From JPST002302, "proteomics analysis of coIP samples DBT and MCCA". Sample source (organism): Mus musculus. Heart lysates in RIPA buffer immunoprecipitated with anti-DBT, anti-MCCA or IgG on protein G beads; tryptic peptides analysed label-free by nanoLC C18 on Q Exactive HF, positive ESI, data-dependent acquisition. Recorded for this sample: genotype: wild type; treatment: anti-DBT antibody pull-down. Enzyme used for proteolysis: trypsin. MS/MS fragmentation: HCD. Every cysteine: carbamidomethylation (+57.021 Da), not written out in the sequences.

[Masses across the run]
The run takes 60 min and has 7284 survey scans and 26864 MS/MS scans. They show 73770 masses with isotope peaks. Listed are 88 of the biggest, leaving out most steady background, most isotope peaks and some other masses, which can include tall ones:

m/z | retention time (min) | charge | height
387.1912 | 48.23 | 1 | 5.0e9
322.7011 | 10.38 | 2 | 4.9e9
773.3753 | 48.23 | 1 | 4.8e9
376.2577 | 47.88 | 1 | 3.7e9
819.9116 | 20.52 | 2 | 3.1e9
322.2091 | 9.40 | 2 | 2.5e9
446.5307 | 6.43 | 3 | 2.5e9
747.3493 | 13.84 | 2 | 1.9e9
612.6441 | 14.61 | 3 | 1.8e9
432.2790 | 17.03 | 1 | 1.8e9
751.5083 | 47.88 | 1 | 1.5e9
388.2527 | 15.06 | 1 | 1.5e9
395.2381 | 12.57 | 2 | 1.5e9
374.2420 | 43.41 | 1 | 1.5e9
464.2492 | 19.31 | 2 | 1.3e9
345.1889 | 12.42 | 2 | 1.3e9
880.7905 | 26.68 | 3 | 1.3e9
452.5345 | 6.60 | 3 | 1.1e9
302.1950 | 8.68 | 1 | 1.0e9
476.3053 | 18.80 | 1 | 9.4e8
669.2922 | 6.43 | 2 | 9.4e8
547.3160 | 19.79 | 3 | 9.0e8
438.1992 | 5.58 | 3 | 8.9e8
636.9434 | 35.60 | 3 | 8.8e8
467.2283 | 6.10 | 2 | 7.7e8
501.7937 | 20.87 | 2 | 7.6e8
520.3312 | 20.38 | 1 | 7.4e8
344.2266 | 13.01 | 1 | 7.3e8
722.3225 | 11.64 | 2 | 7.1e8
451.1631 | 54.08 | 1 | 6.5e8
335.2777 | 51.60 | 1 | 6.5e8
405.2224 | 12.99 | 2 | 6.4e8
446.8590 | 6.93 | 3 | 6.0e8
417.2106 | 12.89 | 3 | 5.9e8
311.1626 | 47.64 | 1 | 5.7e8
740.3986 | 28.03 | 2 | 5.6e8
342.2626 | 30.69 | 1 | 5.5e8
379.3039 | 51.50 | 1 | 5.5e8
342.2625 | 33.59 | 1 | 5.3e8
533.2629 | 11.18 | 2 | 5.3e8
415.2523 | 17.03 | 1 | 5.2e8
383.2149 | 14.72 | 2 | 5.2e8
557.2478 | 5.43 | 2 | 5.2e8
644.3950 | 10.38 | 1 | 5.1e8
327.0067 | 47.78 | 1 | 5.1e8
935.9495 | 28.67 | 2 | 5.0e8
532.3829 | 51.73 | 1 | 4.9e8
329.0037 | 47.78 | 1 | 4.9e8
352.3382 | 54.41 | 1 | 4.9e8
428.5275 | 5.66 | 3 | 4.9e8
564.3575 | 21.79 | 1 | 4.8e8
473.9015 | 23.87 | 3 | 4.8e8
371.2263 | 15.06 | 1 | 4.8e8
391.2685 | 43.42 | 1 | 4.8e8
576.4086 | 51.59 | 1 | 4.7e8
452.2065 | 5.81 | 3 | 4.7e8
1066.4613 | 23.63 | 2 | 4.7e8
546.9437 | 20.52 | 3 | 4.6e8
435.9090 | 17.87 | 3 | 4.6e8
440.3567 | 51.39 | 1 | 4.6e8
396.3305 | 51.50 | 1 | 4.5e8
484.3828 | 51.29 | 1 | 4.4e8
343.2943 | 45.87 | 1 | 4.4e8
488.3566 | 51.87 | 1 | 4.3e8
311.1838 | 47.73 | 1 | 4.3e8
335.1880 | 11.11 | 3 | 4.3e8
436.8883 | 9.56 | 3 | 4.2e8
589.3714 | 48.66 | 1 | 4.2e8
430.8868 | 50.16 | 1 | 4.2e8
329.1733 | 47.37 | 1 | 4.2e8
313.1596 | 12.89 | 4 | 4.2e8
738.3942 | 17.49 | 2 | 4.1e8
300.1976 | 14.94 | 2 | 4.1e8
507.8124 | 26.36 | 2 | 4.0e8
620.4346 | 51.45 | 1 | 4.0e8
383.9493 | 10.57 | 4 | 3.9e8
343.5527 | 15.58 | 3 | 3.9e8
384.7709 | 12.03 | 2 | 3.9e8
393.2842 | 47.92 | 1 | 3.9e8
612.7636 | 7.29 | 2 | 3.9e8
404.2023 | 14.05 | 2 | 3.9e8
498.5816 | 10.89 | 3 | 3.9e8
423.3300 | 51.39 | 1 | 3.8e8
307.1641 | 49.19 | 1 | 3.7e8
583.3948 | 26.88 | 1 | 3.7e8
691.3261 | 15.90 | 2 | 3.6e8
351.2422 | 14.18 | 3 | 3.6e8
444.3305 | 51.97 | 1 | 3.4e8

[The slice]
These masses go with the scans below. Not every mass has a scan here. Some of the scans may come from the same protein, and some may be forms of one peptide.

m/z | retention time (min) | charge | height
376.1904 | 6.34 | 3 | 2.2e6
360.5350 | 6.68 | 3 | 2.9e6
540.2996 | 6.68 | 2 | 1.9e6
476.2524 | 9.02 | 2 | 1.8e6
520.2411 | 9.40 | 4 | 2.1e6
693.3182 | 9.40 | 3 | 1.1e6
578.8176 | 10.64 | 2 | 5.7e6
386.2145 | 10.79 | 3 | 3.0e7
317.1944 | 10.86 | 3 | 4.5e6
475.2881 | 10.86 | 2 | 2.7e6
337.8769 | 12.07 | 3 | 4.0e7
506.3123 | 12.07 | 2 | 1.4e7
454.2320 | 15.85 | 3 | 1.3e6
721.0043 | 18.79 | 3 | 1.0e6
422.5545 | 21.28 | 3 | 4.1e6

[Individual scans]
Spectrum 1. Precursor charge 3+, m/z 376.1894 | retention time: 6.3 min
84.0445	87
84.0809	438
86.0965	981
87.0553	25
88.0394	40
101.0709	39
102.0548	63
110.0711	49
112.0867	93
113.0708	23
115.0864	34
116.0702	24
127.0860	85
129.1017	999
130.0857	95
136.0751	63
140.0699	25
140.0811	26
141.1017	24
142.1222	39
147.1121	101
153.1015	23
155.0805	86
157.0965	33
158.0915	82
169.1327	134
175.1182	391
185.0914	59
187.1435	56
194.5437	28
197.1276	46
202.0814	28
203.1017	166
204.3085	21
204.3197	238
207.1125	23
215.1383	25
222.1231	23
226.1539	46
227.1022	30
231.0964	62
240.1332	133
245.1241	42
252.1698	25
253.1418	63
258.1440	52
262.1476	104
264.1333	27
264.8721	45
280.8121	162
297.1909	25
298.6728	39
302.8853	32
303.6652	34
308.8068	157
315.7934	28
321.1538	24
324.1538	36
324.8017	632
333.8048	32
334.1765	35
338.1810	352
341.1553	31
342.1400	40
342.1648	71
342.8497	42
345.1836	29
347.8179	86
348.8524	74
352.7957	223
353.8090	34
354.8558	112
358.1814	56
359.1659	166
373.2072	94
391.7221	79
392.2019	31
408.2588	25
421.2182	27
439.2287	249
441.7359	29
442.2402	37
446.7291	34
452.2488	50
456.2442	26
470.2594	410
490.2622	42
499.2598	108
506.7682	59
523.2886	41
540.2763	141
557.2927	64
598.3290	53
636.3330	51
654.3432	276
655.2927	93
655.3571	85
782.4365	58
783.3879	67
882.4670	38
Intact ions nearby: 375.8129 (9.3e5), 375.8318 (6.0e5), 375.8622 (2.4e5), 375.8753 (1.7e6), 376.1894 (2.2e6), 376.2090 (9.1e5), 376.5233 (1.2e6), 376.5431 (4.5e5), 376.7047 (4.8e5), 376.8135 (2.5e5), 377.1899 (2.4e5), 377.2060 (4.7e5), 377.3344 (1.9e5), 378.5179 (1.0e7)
What it could be: {"M(ox)PVKDTTYR": "almost certain, 99%"}
From: Titin (Ttn, A2ASS6)
Fragment matches:
* 84.08 = Imm-K-NH3
* 88.04 = Imm-D
* 112.09 = Imm-R-NH3
* 136.08 = Imm-Y
* 158.09 = y(1)-NH3
* 175.12 = y(1)
* 321.15 = y(2)-NH3
* 338.18 = y(2)
* 354.86 = parent-CH4SO 3+
* 392.20 = y(6) 2+
* 408.26 = b(4)-CH4SO
* 421.22 = y(3)-H2O
* 439.23 = y(3)
* 441.74 = y(7) 2+
* 490.26 = y(8) 2+
* 523.29 = b(5)-CH4SO
* 540.28 = y(4)
* 882.47 = y(7)

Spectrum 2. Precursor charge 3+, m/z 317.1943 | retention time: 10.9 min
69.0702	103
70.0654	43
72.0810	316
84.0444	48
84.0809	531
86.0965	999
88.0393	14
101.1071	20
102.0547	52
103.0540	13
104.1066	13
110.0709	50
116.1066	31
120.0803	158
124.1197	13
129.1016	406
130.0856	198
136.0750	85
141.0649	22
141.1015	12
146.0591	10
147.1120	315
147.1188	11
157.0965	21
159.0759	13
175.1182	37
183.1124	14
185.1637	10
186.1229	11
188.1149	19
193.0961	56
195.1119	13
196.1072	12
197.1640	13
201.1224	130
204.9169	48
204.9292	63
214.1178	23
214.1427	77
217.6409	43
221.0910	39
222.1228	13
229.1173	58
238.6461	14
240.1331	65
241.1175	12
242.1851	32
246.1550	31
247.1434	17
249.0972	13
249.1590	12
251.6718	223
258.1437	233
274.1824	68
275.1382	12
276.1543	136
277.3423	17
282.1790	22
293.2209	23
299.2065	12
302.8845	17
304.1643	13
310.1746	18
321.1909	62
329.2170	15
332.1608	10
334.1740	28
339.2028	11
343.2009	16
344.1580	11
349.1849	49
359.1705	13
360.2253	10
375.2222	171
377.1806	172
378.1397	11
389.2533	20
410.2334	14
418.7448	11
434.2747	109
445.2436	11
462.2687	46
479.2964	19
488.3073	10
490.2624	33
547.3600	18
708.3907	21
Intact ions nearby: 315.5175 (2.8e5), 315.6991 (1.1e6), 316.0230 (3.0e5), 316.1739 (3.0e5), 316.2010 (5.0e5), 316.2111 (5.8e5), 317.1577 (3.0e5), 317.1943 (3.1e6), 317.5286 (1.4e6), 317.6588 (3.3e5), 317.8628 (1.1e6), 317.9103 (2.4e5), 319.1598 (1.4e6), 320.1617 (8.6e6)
What it could be: {"IKGYIVEK": "almost certain, 98%"}
From: Titin (Ttn, A2ASS6)
Fragment matches:
* 72.08 = Imm-V
* 84.04 = Imm-E-H2O
* 84.08 = Imm-K-NH3
* 86.10 = Imm-L/I
* 101.11 = Imm-K
* 102.05 = Imm-E
* 129.10 = y(1)-H2O
* 130.09 = y(1)-NH3
* 136.08 = Imm-Y
* 141.10 = b(3)-H2O 2+
* 147.11 = y(1)
* 186.12 = internal-KG
* 188.11 = y(3) 2+
* 193.10 = internal-GY-CO
* 201.12 = internal-VE-CO
* 221.09 = internal-GY
* 229.12 = internal-VE
* 242.19 = b(2)
* 258.14 = y(2)-H2O
* 276.15 = y(2)
* 282.18 = b(3)-NH3
* 299.21 = b(3)
* 334.17 = internal-GYI
* 349.18 = internal-KGY
* 375.22 = y(3)
* 410.23 = y(7)-NH3 2+
* 418.74 = y(7) 2+
* 434.27 = a(4)
* 445.24 = b(4)-NH3
* 462.27 = b(4)
* 488.31 = y(4)
* 708.39 = y(6)

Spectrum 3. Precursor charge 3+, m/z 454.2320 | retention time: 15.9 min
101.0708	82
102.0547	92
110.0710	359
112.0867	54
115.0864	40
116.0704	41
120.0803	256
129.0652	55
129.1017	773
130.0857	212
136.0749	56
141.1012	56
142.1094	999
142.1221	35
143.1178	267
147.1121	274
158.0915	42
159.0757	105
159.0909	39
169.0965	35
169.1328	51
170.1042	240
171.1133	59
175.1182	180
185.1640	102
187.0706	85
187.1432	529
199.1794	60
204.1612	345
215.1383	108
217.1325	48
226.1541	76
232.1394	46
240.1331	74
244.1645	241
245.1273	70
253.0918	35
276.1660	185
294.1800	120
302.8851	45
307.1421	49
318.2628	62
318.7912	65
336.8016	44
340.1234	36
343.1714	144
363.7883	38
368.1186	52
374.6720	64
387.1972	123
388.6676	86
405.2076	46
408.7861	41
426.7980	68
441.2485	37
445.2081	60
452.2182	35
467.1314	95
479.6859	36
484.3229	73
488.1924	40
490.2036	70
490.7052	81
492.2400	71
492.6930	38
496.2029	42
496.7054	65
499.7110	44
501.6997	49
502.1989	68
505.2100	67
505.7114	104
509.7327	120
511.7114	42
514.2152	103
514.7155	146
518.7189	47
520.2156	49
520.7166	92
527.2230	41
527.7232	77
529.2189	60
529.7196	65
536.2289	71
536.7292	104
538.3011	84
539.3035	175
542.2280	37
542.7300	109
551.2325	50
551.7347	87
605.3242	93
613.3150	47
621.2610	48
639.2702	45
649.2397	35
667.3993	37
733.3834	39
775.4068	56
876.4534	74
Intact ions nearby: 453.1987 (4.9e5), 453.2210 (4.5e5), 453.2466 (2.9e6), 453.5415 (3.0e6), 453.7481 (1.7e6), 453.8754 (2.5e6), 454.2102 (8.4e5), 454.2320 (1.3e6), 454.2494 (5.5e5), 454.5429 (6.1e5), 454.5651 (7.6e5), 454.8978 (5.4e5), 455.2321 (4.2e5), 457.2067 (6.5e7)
What it could be: {"N(deam)DHISAHLEVPK": "highly likely, 85%"}
From: Titin (Ttn, A2ASS6)
Fragment matches:
* 102.05 = Imm-E
* 110.07 = Imm-H
* 129.10 = y(1)-H2O
* 130.09 = y(1)-NH3
* 147.11 = y(1)
* 226.15 = y(2)-H2O
* 244.16 = y(2)
* 340.12 = a(3)
* 368.12 = b(3)
* 388.67 = b(7) 2+
* 445.21 = b(8) 2+
* 509.73 = b(9) 2+
* 621.26 = b(6)-H2O
* 639.27 = b(6)

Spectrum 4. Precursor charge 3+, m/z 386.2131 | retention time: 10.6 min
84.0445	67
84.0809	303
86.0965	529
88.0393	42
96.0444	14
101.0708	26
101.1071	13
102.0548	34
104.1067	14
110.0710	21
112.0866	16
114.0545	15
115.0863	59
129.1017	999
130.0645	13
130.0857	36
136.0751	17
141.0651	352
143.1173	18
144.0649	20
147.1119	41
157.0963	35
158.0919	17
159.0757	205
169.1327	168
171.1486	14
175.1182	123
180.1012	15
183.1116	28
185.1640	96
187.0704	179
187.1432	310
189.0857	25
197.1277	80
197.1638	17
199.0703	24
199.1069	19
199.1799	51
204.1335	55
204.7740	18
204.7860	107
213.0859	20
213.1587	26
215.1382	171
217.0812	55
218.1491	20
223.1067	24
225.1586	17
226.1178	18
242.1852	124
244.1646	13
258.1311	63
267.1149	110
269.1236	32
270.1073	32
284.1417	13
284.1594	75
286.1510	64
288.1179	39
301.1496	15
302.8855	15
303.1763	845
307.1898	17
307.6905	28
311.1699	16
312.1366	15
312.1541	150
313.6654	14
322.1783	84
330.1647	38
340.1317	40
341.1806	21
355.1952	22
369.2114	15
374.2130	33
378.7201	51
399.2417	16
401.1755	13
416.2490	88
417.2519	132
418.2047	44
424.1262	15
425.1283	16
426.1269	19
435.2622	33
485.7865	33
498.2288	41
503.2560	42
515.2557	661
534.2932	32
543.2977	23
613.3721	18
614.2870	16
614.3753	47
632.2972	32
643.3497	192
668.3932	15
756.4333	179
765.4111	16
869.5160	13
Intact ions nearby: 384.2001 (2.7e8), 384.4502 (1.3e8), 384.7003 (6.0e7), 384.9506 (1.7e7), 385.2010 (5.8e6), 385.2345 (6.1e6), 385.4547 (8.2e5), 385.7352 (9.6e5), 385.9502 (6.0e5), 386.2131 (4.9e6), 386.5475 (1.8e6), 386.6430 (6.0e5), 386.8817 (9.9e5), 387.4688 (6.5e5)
What it could be: {"ADTLLKPDQR": "almost certain, 99%"}
From: Titin (Ttn, A2ASS6)
Fragment matches:
* 84.04 = Imm-Q-NH3
* 84.08 = Imm-K-NH3
* 86.10 = Imm-L/I
* 88.04 = Imm-D
* 101.07 = Imm-Q
* 101.11 = Imm-K
* 112.09 = Imm-R-NH3
* 158.09 = y(1)-NH3
* 159.08 = a(2)
* 175.12 = y(1)
* 187.07 = b(2)
* 187.14 = internal-TL-CO
* 189.09 = internal-DT-CO
* 197.13 = internal-TL-H2O
* 199.07 = internal-DT-H2O
* 213.09 = internal-PD
* 215.14 = internal-TL
* 217.08 = internal-DT
* 242.19 = internal-LK
* 258.13 = y(4) 2+
* 270.11 = b(3)-H2O
* 286.15 = y(2)-NH3
* 288.12 = b(3)
* 303.18 = y(2)
* 312.15 = internal-DTL-H2O
* 313.67 = y(5)-NH3 2+
* 322.18 = y(5) 2+
* 330.16 = internal-DTL
* 341.18 = internal-KPD
* 378.72 = y(6) 2+
* 401.18 = y(3)-NH3
* 418.20 = y(3)
* 435.26 = y(7) 2+
* 485.79 = y(8) 2+
* 498.23 = y(4)-NH3
* 515.26 = y(4)
* 534.29 = y(9)-H2O 2+
* 543.30 = y(9) 2+
* 643.35 = y(5)
* 756.43 = y(6)
* 869.52 = y(7)

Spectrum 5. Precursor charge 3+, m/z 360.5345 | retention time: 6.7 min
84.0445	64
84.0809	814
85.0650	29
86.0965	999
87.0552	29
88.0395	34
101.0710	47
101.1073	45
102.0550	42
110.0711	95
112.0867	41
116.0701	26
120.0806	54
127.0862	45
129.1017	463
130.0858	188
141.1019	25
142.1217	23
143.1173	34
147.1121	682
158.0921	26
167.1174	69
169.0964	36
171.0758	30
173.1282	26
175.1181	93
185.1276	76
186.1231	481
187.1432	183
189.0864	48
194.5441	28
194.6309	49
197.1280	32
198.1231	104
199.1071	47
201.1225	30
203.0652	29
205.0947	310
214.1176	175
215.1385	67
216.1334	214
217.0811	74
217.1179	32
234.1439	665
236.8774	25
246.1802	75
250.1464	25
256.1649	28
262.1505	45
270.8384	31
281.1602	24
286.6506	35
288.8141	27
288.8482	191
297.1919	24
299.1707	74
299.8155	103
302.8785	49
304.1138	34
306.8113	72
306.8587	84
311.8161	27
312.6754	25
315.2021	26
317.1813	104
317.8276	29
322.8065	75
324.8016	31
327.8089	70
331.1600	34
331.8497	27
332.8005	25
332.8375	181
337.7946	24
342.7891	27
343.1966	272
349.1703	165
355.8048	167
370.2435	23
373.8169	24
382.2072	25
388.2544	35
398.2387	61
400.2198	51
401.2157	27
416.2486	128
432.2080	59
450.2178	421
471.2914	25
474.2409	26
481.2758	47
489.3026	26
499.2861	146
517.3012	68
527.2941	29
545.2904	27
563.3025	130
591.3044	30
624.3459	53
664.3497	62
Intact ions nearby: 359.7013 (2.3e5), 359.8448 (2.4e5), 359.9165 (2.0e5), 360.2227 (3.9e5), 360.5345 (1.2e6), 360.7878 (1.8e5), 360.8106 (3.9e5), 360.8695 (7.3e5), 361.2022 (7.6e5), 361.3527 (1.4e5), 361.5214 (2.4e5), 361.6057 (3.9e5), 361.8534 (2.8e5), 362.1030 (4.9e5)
What it could be: {"KSTVTITDSK": "almost certain, 99%"}
From: Titin (Ttn, A2ASS6)
Fragment matches:
* 84.08 = Imm-K-NH3
* 86.10 = Imm-L/I
* 88.04 = Imm-D
* 101.11 = a(1)
* 129.10 = y(1)-H2O
* 130.09 = y(1)-NH3
* 147.11 = y(1)
* 171.08 = internal-ST-H2O
* 173.13 = internal-TV-CO
* 187.14 = internal-TI-CO
* 189.09 = internal-ST
* 197.13 = internal-TI-H2O
* 198.12 = b(2)-H2O
* 199.11 = b(2)-NH3
* 201.12 = internal-TV
* 203.07 = internal-DS
* 215.14 = internal-TI
* 216.13 = b(2)
* 217.08 = internal-TD
* 217.12 = y(2)-NH3
* 234.14 = y(2)
* 250.15 = b(5)-H2O 2+
* 299.17 = b(3)-H2O
* 304.11 = internal-TDS
* 317.18 = b(3)
* 331.16 = y(3)-H2O
* 349.17 = y(3)
* 388.25 = a(4)
* 398.24 = b(4)-H2O
* 416.25 = b(4)
* 432.21 = y(4)-H2O
* 450.22 = y(4)
* 489.30 = a(5)
* 499.29 = b(5)-H2O
* 517.30 = b(5)
* 545.29 = y(5)-H2O
* 563.30 = y(5)
* 664.35 = y(6)

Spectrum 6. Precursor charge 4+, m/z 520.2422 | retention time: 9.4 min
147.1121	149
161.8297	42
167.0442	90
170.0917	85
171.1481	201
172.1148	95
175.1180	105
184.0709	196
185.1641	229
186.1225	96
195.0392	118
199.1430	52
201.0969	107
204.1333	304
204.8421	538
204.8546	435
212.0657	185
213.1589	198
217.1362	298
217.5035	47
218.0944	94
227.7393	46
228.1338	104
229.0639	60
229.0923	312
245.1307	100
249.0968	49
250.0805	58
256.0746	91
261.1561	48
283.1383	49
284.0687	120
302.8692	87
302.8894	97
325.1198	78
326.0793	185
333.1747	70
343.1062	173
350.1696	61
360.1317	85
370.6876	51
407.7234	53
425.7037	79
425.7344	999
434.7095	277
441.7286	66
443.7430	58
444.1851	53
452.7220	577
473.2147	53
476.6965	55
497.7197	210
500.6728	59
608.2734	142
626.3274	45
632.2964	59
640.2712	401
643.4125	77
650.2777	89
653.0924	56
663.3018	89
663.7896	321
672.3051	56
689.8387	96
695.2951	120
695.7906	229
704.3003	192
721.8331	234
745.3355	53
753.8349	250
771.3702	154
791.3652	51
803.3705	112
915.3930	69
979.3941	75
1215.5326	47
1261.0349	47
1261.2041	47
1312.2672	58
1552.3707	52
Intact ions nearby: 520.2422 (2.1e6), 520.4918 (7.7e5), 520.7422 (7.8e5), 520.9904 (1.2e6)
What it could be: {"NNMIVVQGDKHQM(ox)M(ox)SEGK": "almost certain, 99%"}
From: Titin (Ttn, A2ASS6)
Fragment matches:
* 147.11 = y(1)
* 186.12 = y(2)-H2O
* 201.10 = a(2)
* 204.13 = y(2)
* 212.07 = b(2)-NH3
* 229.09 = b(2)
* 333.17 = y(3)
* 343.11 = b(3)-NH3
* 360.13 = b(3)
* 473.21 = b(4)
* 608.27 = y(11)-CH4SO 2+
* 640.27 = y(11) 2+
* 650.28 = y(6)-CH4SO
* 672.31 = y(12)-CH4SO 2+
* 695.30 = y(12)-H2O 2+
* 695.79 = y(12)-NH3 2+
* 704.30 = y(12) 2+
* 721.83 = y(13)-CH4SO 2+
* 753.83 = y(13) 2+
* 771.37 = y(14)-CH4SO 2+
* 803.37 = y(14) 2+
* 915.39 = y(8)-CH4SO
* 979.39 = y(8)
* 1215.53 = y(11)-CH4SO

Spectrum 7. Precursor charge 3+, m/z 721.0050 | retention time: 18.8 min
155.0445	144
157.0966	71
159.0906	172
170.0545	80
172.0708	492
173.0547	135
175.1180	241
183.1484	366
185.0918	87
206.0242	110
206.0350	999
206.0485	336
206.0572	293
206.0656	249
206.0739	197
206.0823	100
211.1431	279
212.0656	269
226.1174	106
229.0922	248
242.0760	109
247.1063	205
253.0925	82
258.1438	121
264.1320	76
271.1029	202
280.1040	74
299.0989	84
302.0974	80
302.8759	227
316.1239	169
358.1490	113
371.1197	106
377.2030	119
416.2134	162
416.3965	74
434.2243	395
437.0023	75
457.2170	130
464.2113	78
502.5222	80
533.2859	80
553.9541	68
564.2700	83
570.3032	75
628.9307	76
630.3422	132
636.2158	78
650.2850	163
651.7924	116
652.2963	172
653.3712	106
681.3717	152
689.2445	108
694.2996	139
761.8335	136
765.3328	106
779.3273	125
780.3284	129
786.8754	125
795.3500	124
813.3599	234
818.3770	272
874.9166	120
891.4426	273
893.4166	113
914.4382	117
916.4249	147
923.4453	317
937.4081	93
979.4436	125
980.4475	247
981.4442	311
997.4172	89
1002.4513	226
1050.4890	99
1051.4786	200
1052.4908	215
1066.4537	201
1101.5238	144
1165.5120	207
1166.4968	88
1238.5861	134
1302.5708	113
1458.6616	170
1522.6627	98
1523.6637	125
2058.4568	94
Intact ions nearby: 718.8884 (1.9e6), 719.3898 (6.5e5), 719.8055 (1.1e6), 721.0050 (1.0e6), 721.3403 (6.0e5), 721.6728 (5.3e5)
What it could be: {"NGGSPIIGYHVEM(ox)CPVGTEK": "almost certain, 99%"}
From: Titin (Ttn, A2ASS6)
Fragment matches:
* 155.04 = b(2)-NH3
* 172.07 = b(2)
* 212.07 = b(3)-NH3
* 229.09 = b(3)
* 258.14 = y(2)-H2O
* 299.10 = b(4)-NH3
* 316.12 = b(4)
* 358.15 = internal-GYH
* 377.20 = y(3)
* 416.21 = y(4)-H2O
* 434.22 = y(4)
* 457.22 = internal-GYHV
* 533.29 = y(5)
* 630.34 = y(6)
* 651.79 = y(11) 2+
* 652.30 = y(11) 2+ isotope
* 681.37 = internal-PIIGYH
* 761.83 = y(13) 2+
* 818.38 = y(14) 2+
* 874.92 = y(15) 2+
* 891.44 = y(16)-CH4SO 2+
* 914.44 = y(16)-H2O 2+
* 923.45 = y(16) 2+
* 937.41 = y(8)
* 1002.45 = y(9)-CH4SO
* 1066.45 = y(9)
* 1101.52 = y(10)-CH4SO
* 1165.51 = y(10)
* 1238.59 = y(11)-CH4SO
* 1302.57 = y(11)
* 1458.66 = y(13)-CH4SO
* 1522.66 = y(13)
* 1523.66 = y(13) isotope
Probably mixed in: DGSEASLEWSSDR (2+, m/z 719.81): b(2) 173.05, y(1) 175.12, y(4) 464.21, y(5) 650.29, y(6) 779.33, y(8) 979.44

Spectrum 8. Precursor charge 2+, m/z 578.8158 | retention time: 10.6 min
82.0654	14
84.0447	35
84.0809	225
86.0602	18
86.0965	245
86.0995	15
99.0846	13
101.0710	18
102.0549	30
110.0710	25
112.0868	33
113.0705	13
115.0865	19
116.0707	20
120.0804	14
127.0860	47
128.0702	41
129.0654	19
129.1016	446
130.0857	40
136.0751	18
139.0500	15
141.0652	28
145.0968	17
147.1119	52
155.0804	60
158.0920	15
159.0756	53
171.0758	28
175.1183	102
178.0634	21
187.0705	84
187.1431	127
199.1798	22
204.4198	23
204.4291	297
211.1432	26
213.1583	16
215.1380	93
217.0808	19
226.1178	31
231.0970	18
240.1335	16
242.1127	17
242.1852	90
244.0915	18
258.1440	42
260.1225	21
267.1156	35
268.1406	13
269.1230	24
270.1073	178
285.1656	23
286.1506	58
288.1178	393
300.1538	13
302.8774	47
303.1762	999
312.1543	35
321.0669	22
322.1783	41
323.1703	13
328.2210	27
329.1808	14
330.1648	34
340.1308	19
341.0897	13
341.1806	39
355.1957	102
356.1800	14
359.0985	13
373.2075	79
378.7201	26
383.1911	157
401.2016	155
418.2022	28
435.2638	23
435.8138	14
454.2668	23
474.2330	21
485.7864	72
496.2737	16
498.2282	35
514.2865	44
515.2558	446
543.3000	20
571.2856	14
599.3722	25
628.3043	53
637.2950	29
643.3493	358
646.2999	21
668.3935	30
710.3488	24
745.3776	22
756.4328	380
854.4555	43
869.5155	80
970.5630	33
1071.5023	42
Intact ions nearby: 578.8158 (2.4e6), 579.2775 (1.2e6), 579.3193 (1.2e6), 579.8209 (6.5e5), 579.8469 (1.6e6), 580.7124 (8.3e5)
The same neutral mass as scan 4, in a different charge state and at about the same time. Recurring here: scan 4's y(5), y(5) 2+, y(6), y(6) 2+, y(7), y(7) 2+, y(8) 2+ and y(9) 2+.
What it could be: {"ADTLLKPDQR": "almost certain, 99%"}
From: Titin (Ttn, A2ASS6)
Fragment matches:
* 84.04 = Imm-Q-NH3
* 84.08 = Imm-K-NH3
* 86.10 = Imm-L/I
* 101.07 = Imm-Q
* 112.09 = Imm-R-NH3
* 158.09 = y(1)-NH3
* 159.08 = a(2)
* 175.12 = y(1)
* 187.07 = b(2)
* 187.14 = internal-TL-CO
* 215.14 = internal-TL
* 217.08 = internal-DT
* 242.19 = internal-LK
* 244.09 = internal-DQ
* 260.12 = a(3)
* 270.11 = b(3)-H2O
* 285.17 = y(2)-H2O
* 286.15 = y(2)-NH3
* 288.12 = b(3)
* 303.18 = y(2)
* 312.15 = internal-DTL-H2O
* 322.18 = y(5) 2+
* 328.22 = internal-TLL
* 330.16 = internal-DTL
* 341.18 = internal-KPD
* 373.21 = a(4)
* 378.72 = y(6) 2+
* 383.19 = b(4)-H2O
* 401.20 = b(4)
* 418.20 = y(3)
* 435.26 = y(7) 2+
* 454.27 = internal-LKPD
* 485.79 = y(8) 2+
* 496.27 = b(5)-H2O
* 498.23 = y(4)-NH3
* 514.29 = b(5)
* 515.26 = y(4)
* 543.30 = y(9) 2+
* 643.35 = y(5)
* 756.43 = y(6)
* 854.46 = b(8)
* 869.52 = y(7)
* 970.56 = y(8)

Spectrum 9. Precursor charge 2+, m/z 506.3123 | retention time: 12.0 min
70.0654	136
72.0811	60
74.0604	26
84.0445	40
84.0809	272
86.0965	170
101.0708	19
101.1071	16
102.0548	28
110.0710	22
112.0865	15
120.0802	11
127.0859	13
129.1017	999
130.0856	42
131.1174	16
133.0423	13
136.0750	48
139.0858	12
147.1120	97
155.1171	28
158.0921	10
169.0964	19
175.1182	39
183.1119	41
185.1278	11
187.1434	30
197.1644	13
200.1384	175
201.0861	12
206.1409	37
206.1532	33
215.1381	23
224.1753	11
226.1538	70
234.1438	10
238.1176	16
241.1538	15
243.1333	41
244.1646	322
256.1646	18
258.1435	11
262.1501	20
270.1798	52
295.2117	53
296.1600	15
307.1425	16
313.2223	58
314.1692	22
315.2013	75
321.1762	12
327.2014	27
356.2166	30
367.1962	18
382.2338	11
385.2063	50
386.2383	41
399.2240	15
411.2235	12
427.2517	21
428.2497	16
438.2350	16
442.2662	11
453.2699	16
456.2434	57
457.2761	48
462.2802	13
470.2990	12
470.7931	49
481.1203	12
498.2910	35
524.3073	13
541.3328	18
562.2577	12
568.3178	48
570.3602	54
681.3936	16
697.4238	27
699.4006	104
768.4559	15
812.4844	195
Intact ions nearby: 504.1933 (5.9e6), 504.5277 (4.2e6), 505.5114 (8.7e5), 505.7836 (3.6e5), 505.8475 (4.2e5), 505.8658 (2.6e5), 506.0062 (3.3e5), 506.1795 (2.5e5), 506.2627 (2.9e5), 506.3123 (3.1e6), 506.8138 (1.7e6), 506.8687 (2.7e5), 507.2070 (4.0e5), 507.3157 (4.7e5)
What it could be: {"AKLELAAAPK": "almost certain, 99%"}
From: Titin (Ttn, A2ASS6)
Fragment matches:
* 70.07 = Imm-P
* 84.04 = Imm-E-H2O
* 84.08 = Imm-K-NH3
* 86.10 = Imm-L/I
* 101.11 = Imm-K
* 102.05 = Imm-E
* 129.10 = y(1)-H2O
* 130.09 = y(1)-NH3
* 147.11 = y(1)
* 183.11 = b(2)-NH3
* 200.14 = b(2)
* 226.15 = y(2)-H2O
* 244.16 = y(2)
* 256.16 = internal-LAA
* 295.21 = b(3)-H2O
* 296.16 = internal-ELA-H2O
* 313.22 = b(3)
* 314.17 = internal-ELA
* 315.20 = y(3)
* 327.20 = internal-LAAA
* 356.22 = internal-LEL
* 385.21 = internal-ELAA
* 386.24 = y(4)
* 427.25 = internal-LELA
* 442.27 = b(4)
* 457.28 = y(5)
* 462.28 = y(9)-NH3 2+
* 470.79 = y(9) 2+
* 570.36 = y(6)
* 681.39 = y(7)-H2O
* 697.42 = b(7)
* 699.40 = y(7)
* 768.46 = b(8)
* 812.48 = y(8)

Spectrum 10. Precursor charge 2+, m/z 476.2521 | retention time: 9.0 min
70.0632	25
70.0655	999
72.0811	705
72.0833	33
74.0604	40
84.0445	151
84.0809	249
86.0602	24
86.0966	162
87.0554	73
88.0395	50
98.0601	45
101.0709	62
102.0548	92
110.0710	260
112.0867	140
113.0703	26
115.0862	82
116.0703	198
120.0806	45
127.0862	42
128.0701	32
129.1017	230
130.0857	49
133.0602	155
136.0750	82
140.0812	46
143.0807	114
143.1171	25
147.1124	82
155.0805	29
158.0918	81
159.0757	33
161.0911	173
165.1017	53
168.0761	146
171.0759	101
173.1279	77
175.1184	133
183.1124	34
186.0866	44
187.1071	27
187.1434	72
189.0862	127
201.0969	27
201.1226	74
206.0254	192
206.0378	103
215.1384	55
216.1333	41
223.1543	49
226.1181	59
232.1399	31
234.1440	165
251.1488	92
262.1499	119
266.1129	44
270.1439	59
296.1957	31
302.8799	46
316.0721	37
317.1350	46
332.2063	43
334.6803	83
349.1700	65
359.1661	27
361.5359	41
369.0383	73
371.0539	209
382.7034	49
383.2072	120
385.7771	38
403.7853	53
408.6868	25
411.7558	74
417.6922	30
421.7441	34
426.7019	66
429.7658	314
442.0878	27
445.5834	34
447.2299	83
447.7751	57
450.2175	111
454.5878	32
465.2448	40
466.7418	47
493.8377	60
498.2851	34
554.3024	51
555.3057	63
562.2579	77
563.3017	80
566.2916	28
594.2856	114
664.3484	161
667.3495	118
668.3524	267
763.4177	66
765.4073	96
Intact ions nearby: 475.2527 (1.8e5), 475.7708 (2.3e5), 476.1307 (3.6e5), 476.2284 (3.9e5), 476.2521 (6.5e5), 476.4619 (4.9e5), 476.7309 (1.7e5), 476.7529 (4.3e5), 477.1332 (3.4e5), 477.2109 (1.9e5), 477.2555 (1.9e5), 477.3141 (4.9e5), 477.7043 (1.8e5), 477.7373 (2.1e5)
Relative to scan 5, this peptide measures about 128.09 Da lighter. Shared peaks include scan 5's y(1), y(2), y(3), y(4), y(5) and y(6). Shifted by that mass: scan 5's b(3) to 189.09 (b(2) here).
What it could be: {"STVTITDSK": "almost certain, 99%"}
From: Titin (Ttn, A2ASS6)
Fragment matches:
* 72.08 = Imm-V
* 74.06 = Imm-T
* 84.08 = Imm-K-NH3
* 86.10 = Imm-L/I
* 88.04 = Imm-D
* 129.10 = y(1)-H2O
* 130.09 = y(1)-NH3
* 147.11 = y(1)
* 161.09 = a(2)
* 171.08 = b(2)-H2O
* 189.09 = b(2)
* 216.13 = y(2)-H2O
* 234.14 = y(2)
* 270.14 = b(3)-H2O
* 349.17 = y(3)
* 450.22 = y(4)
* 563.30 = y(5)
* 664.35 = y(6)
* 763.42 = y(7)

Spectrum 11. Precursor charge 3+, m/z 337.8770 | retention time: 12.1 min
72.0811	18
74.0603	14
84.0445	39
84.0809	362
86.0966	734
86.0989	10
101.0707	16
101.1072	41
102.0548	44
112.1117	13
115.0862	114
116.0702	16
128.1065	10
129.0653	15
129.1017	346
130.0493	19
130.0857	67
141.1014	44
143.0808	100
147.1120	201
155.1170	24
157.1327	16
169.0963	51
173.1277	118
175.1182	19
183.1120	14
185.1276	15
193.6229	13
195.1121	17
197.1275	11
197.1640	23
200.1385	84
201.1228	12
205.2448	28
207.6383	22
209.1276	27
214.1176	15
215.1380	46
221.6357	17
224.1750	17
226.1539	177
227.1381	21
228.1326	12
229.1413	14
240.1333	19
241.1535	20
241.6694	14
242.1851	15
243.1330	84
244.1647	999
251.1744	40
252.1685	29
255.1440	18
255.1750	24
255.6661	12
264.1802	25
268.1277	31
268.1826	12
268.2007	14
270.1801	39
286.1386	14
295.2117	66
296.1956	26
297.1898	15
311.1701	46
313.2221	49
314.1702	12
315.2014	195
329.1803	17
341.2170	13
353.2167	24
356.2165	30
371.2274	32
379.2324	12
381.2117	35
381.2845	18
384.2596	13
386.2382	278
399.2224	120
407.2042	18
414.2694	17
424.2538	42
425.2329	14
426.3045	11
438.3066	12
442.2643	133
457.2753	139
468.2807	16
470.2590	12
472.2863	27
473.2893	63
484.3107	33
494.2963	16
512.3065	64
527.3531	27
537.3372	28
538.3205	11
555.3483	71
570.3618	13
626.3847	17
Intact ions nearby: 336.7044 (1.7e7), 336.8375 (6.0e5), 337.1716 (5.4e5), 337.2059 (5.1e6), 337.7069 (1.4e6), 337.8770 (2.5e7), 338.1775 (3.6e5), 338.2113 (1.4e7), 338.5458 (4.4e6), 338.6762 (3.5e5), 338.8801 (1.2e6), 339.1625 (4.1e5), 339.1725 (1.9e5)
The same neutral mass as scan 9, in a different charge state and at about the same time. Shared peaks include that scan's b(3), b(4), y(1), y(2), y(3), y(4), y(5) and y(6).
What it could be: {"AKLELAAAPK": "almost certain, 99%"}
From: Titin (Ttn, A2ASS6)
Fragment matches:
* 74.06 = y(1) 2+
* 84.04 = Imm-E-H2O
* 84.08 = Imm-K-NH3
* 86.10 = Imm-L/I
* 101.11 = Imm-K
* 102.05 = Imm-E
* 115.09 = internal-AA-CO
* 129.10 = y(1)-H2O
* 130.09 = y(1)-NH3
* 141.10 = internal-AP-CO
* 143.08 = internal-AA
* 147.11 = y(1)
* 157.13 = internal-LA-CO
* 169.10 = internal-AP
* 183.11 = b(2)-NH3
* 185.13 = internal-LA
* 193.62 = y(4) 2+
* 200.14 = b(2)
* 214.12 = internal-AAA
* 215.14 = internal-LE-CO
* 221.64 = b(4) 2+
* 226.15 = y(2)-H2O
* 227.14 = y(2)-NH3
* 229.14 = y(5) 2+
* 240.13 = internal-AAP
* 242.19 = internal-KL
* 243.13 = internal-LE
* 244.16 = y(2)
* 295.21 = b(3)-H2O
* 296.20 = b(3)-NH3
* 297.19 = y(3)-H2O
* 311.17 = internal-AAAP
* 313.22 = b(3)
* 314.17 = internal-ELA
* 315.20 = y(3)
* 353.22 = internal-KLE-H2O
* 356.22 = internal-LEL
* 371.23 = internal-KLE
* 386.24 = y(4)
* 414.27 = a(4)
* 424.25 = b(4)-H2O
* 442.26 = b(4)
* 457.28 = y(5)
* 484.31 = internal-KLEL
* 527.35 = a(5)
* 537.34 = b(5)-H2O
* 538.32 = b(5)-NH3
* 555.35 = b(5)
* 570.36 = y(6)
* 626.38 = b(6)

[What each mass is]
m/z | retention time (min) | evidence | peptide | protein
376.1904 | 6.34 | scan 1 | M(ox)PVKDTTYR | Ttn
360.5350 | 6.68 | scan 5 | KSTVTITDSK | Ttn
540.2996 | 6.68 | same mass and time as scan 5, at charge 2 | KSTVTITDSK | Ttn
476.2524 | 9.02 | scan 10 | STVTITDSK | Ttn
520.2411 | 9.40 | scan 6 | NNMIVVQGDKHQM(ox)M(ox)SEGK | Ttn
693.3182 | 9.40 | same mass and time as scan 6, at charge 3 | NNMIVVQGDKHQM(ox)M(ox)SEGK | Ttn
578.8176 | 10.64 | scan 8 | ADTLLKPDQR | Ttn
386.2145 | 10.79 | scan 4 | ADTLLKPDQR | Ttn
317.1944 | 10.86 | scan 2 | IKGYIVEK | Ttn
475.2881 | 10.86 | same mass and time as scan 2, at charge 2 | IKGYIVEK | Ttn
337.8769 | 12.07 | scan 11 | AKLELAAAPK | Ttn
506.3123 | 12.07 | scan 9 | AKLELAAAPK | Ttn
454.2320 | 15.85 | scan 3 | N(deam)DHISAHLEVPK | Ttn
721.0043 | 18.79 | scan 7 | NGGSPIIGYHVEM(ox)CPVGTEK | Ttn
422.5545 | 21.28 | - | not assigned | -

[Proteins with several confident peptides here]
- Scans 1, 2, 3, 4, 5, 6, 7, 8, 9, 10 and 11: 9 peptides of Titin (Ttn, A2ASS6). These scans cover residues 14736-14753, 14781-14790, 15408-15415, 15516-15525, 15534-15543, 15724-15732, 16100-16119 and 16226-16237 of its 35213 residues.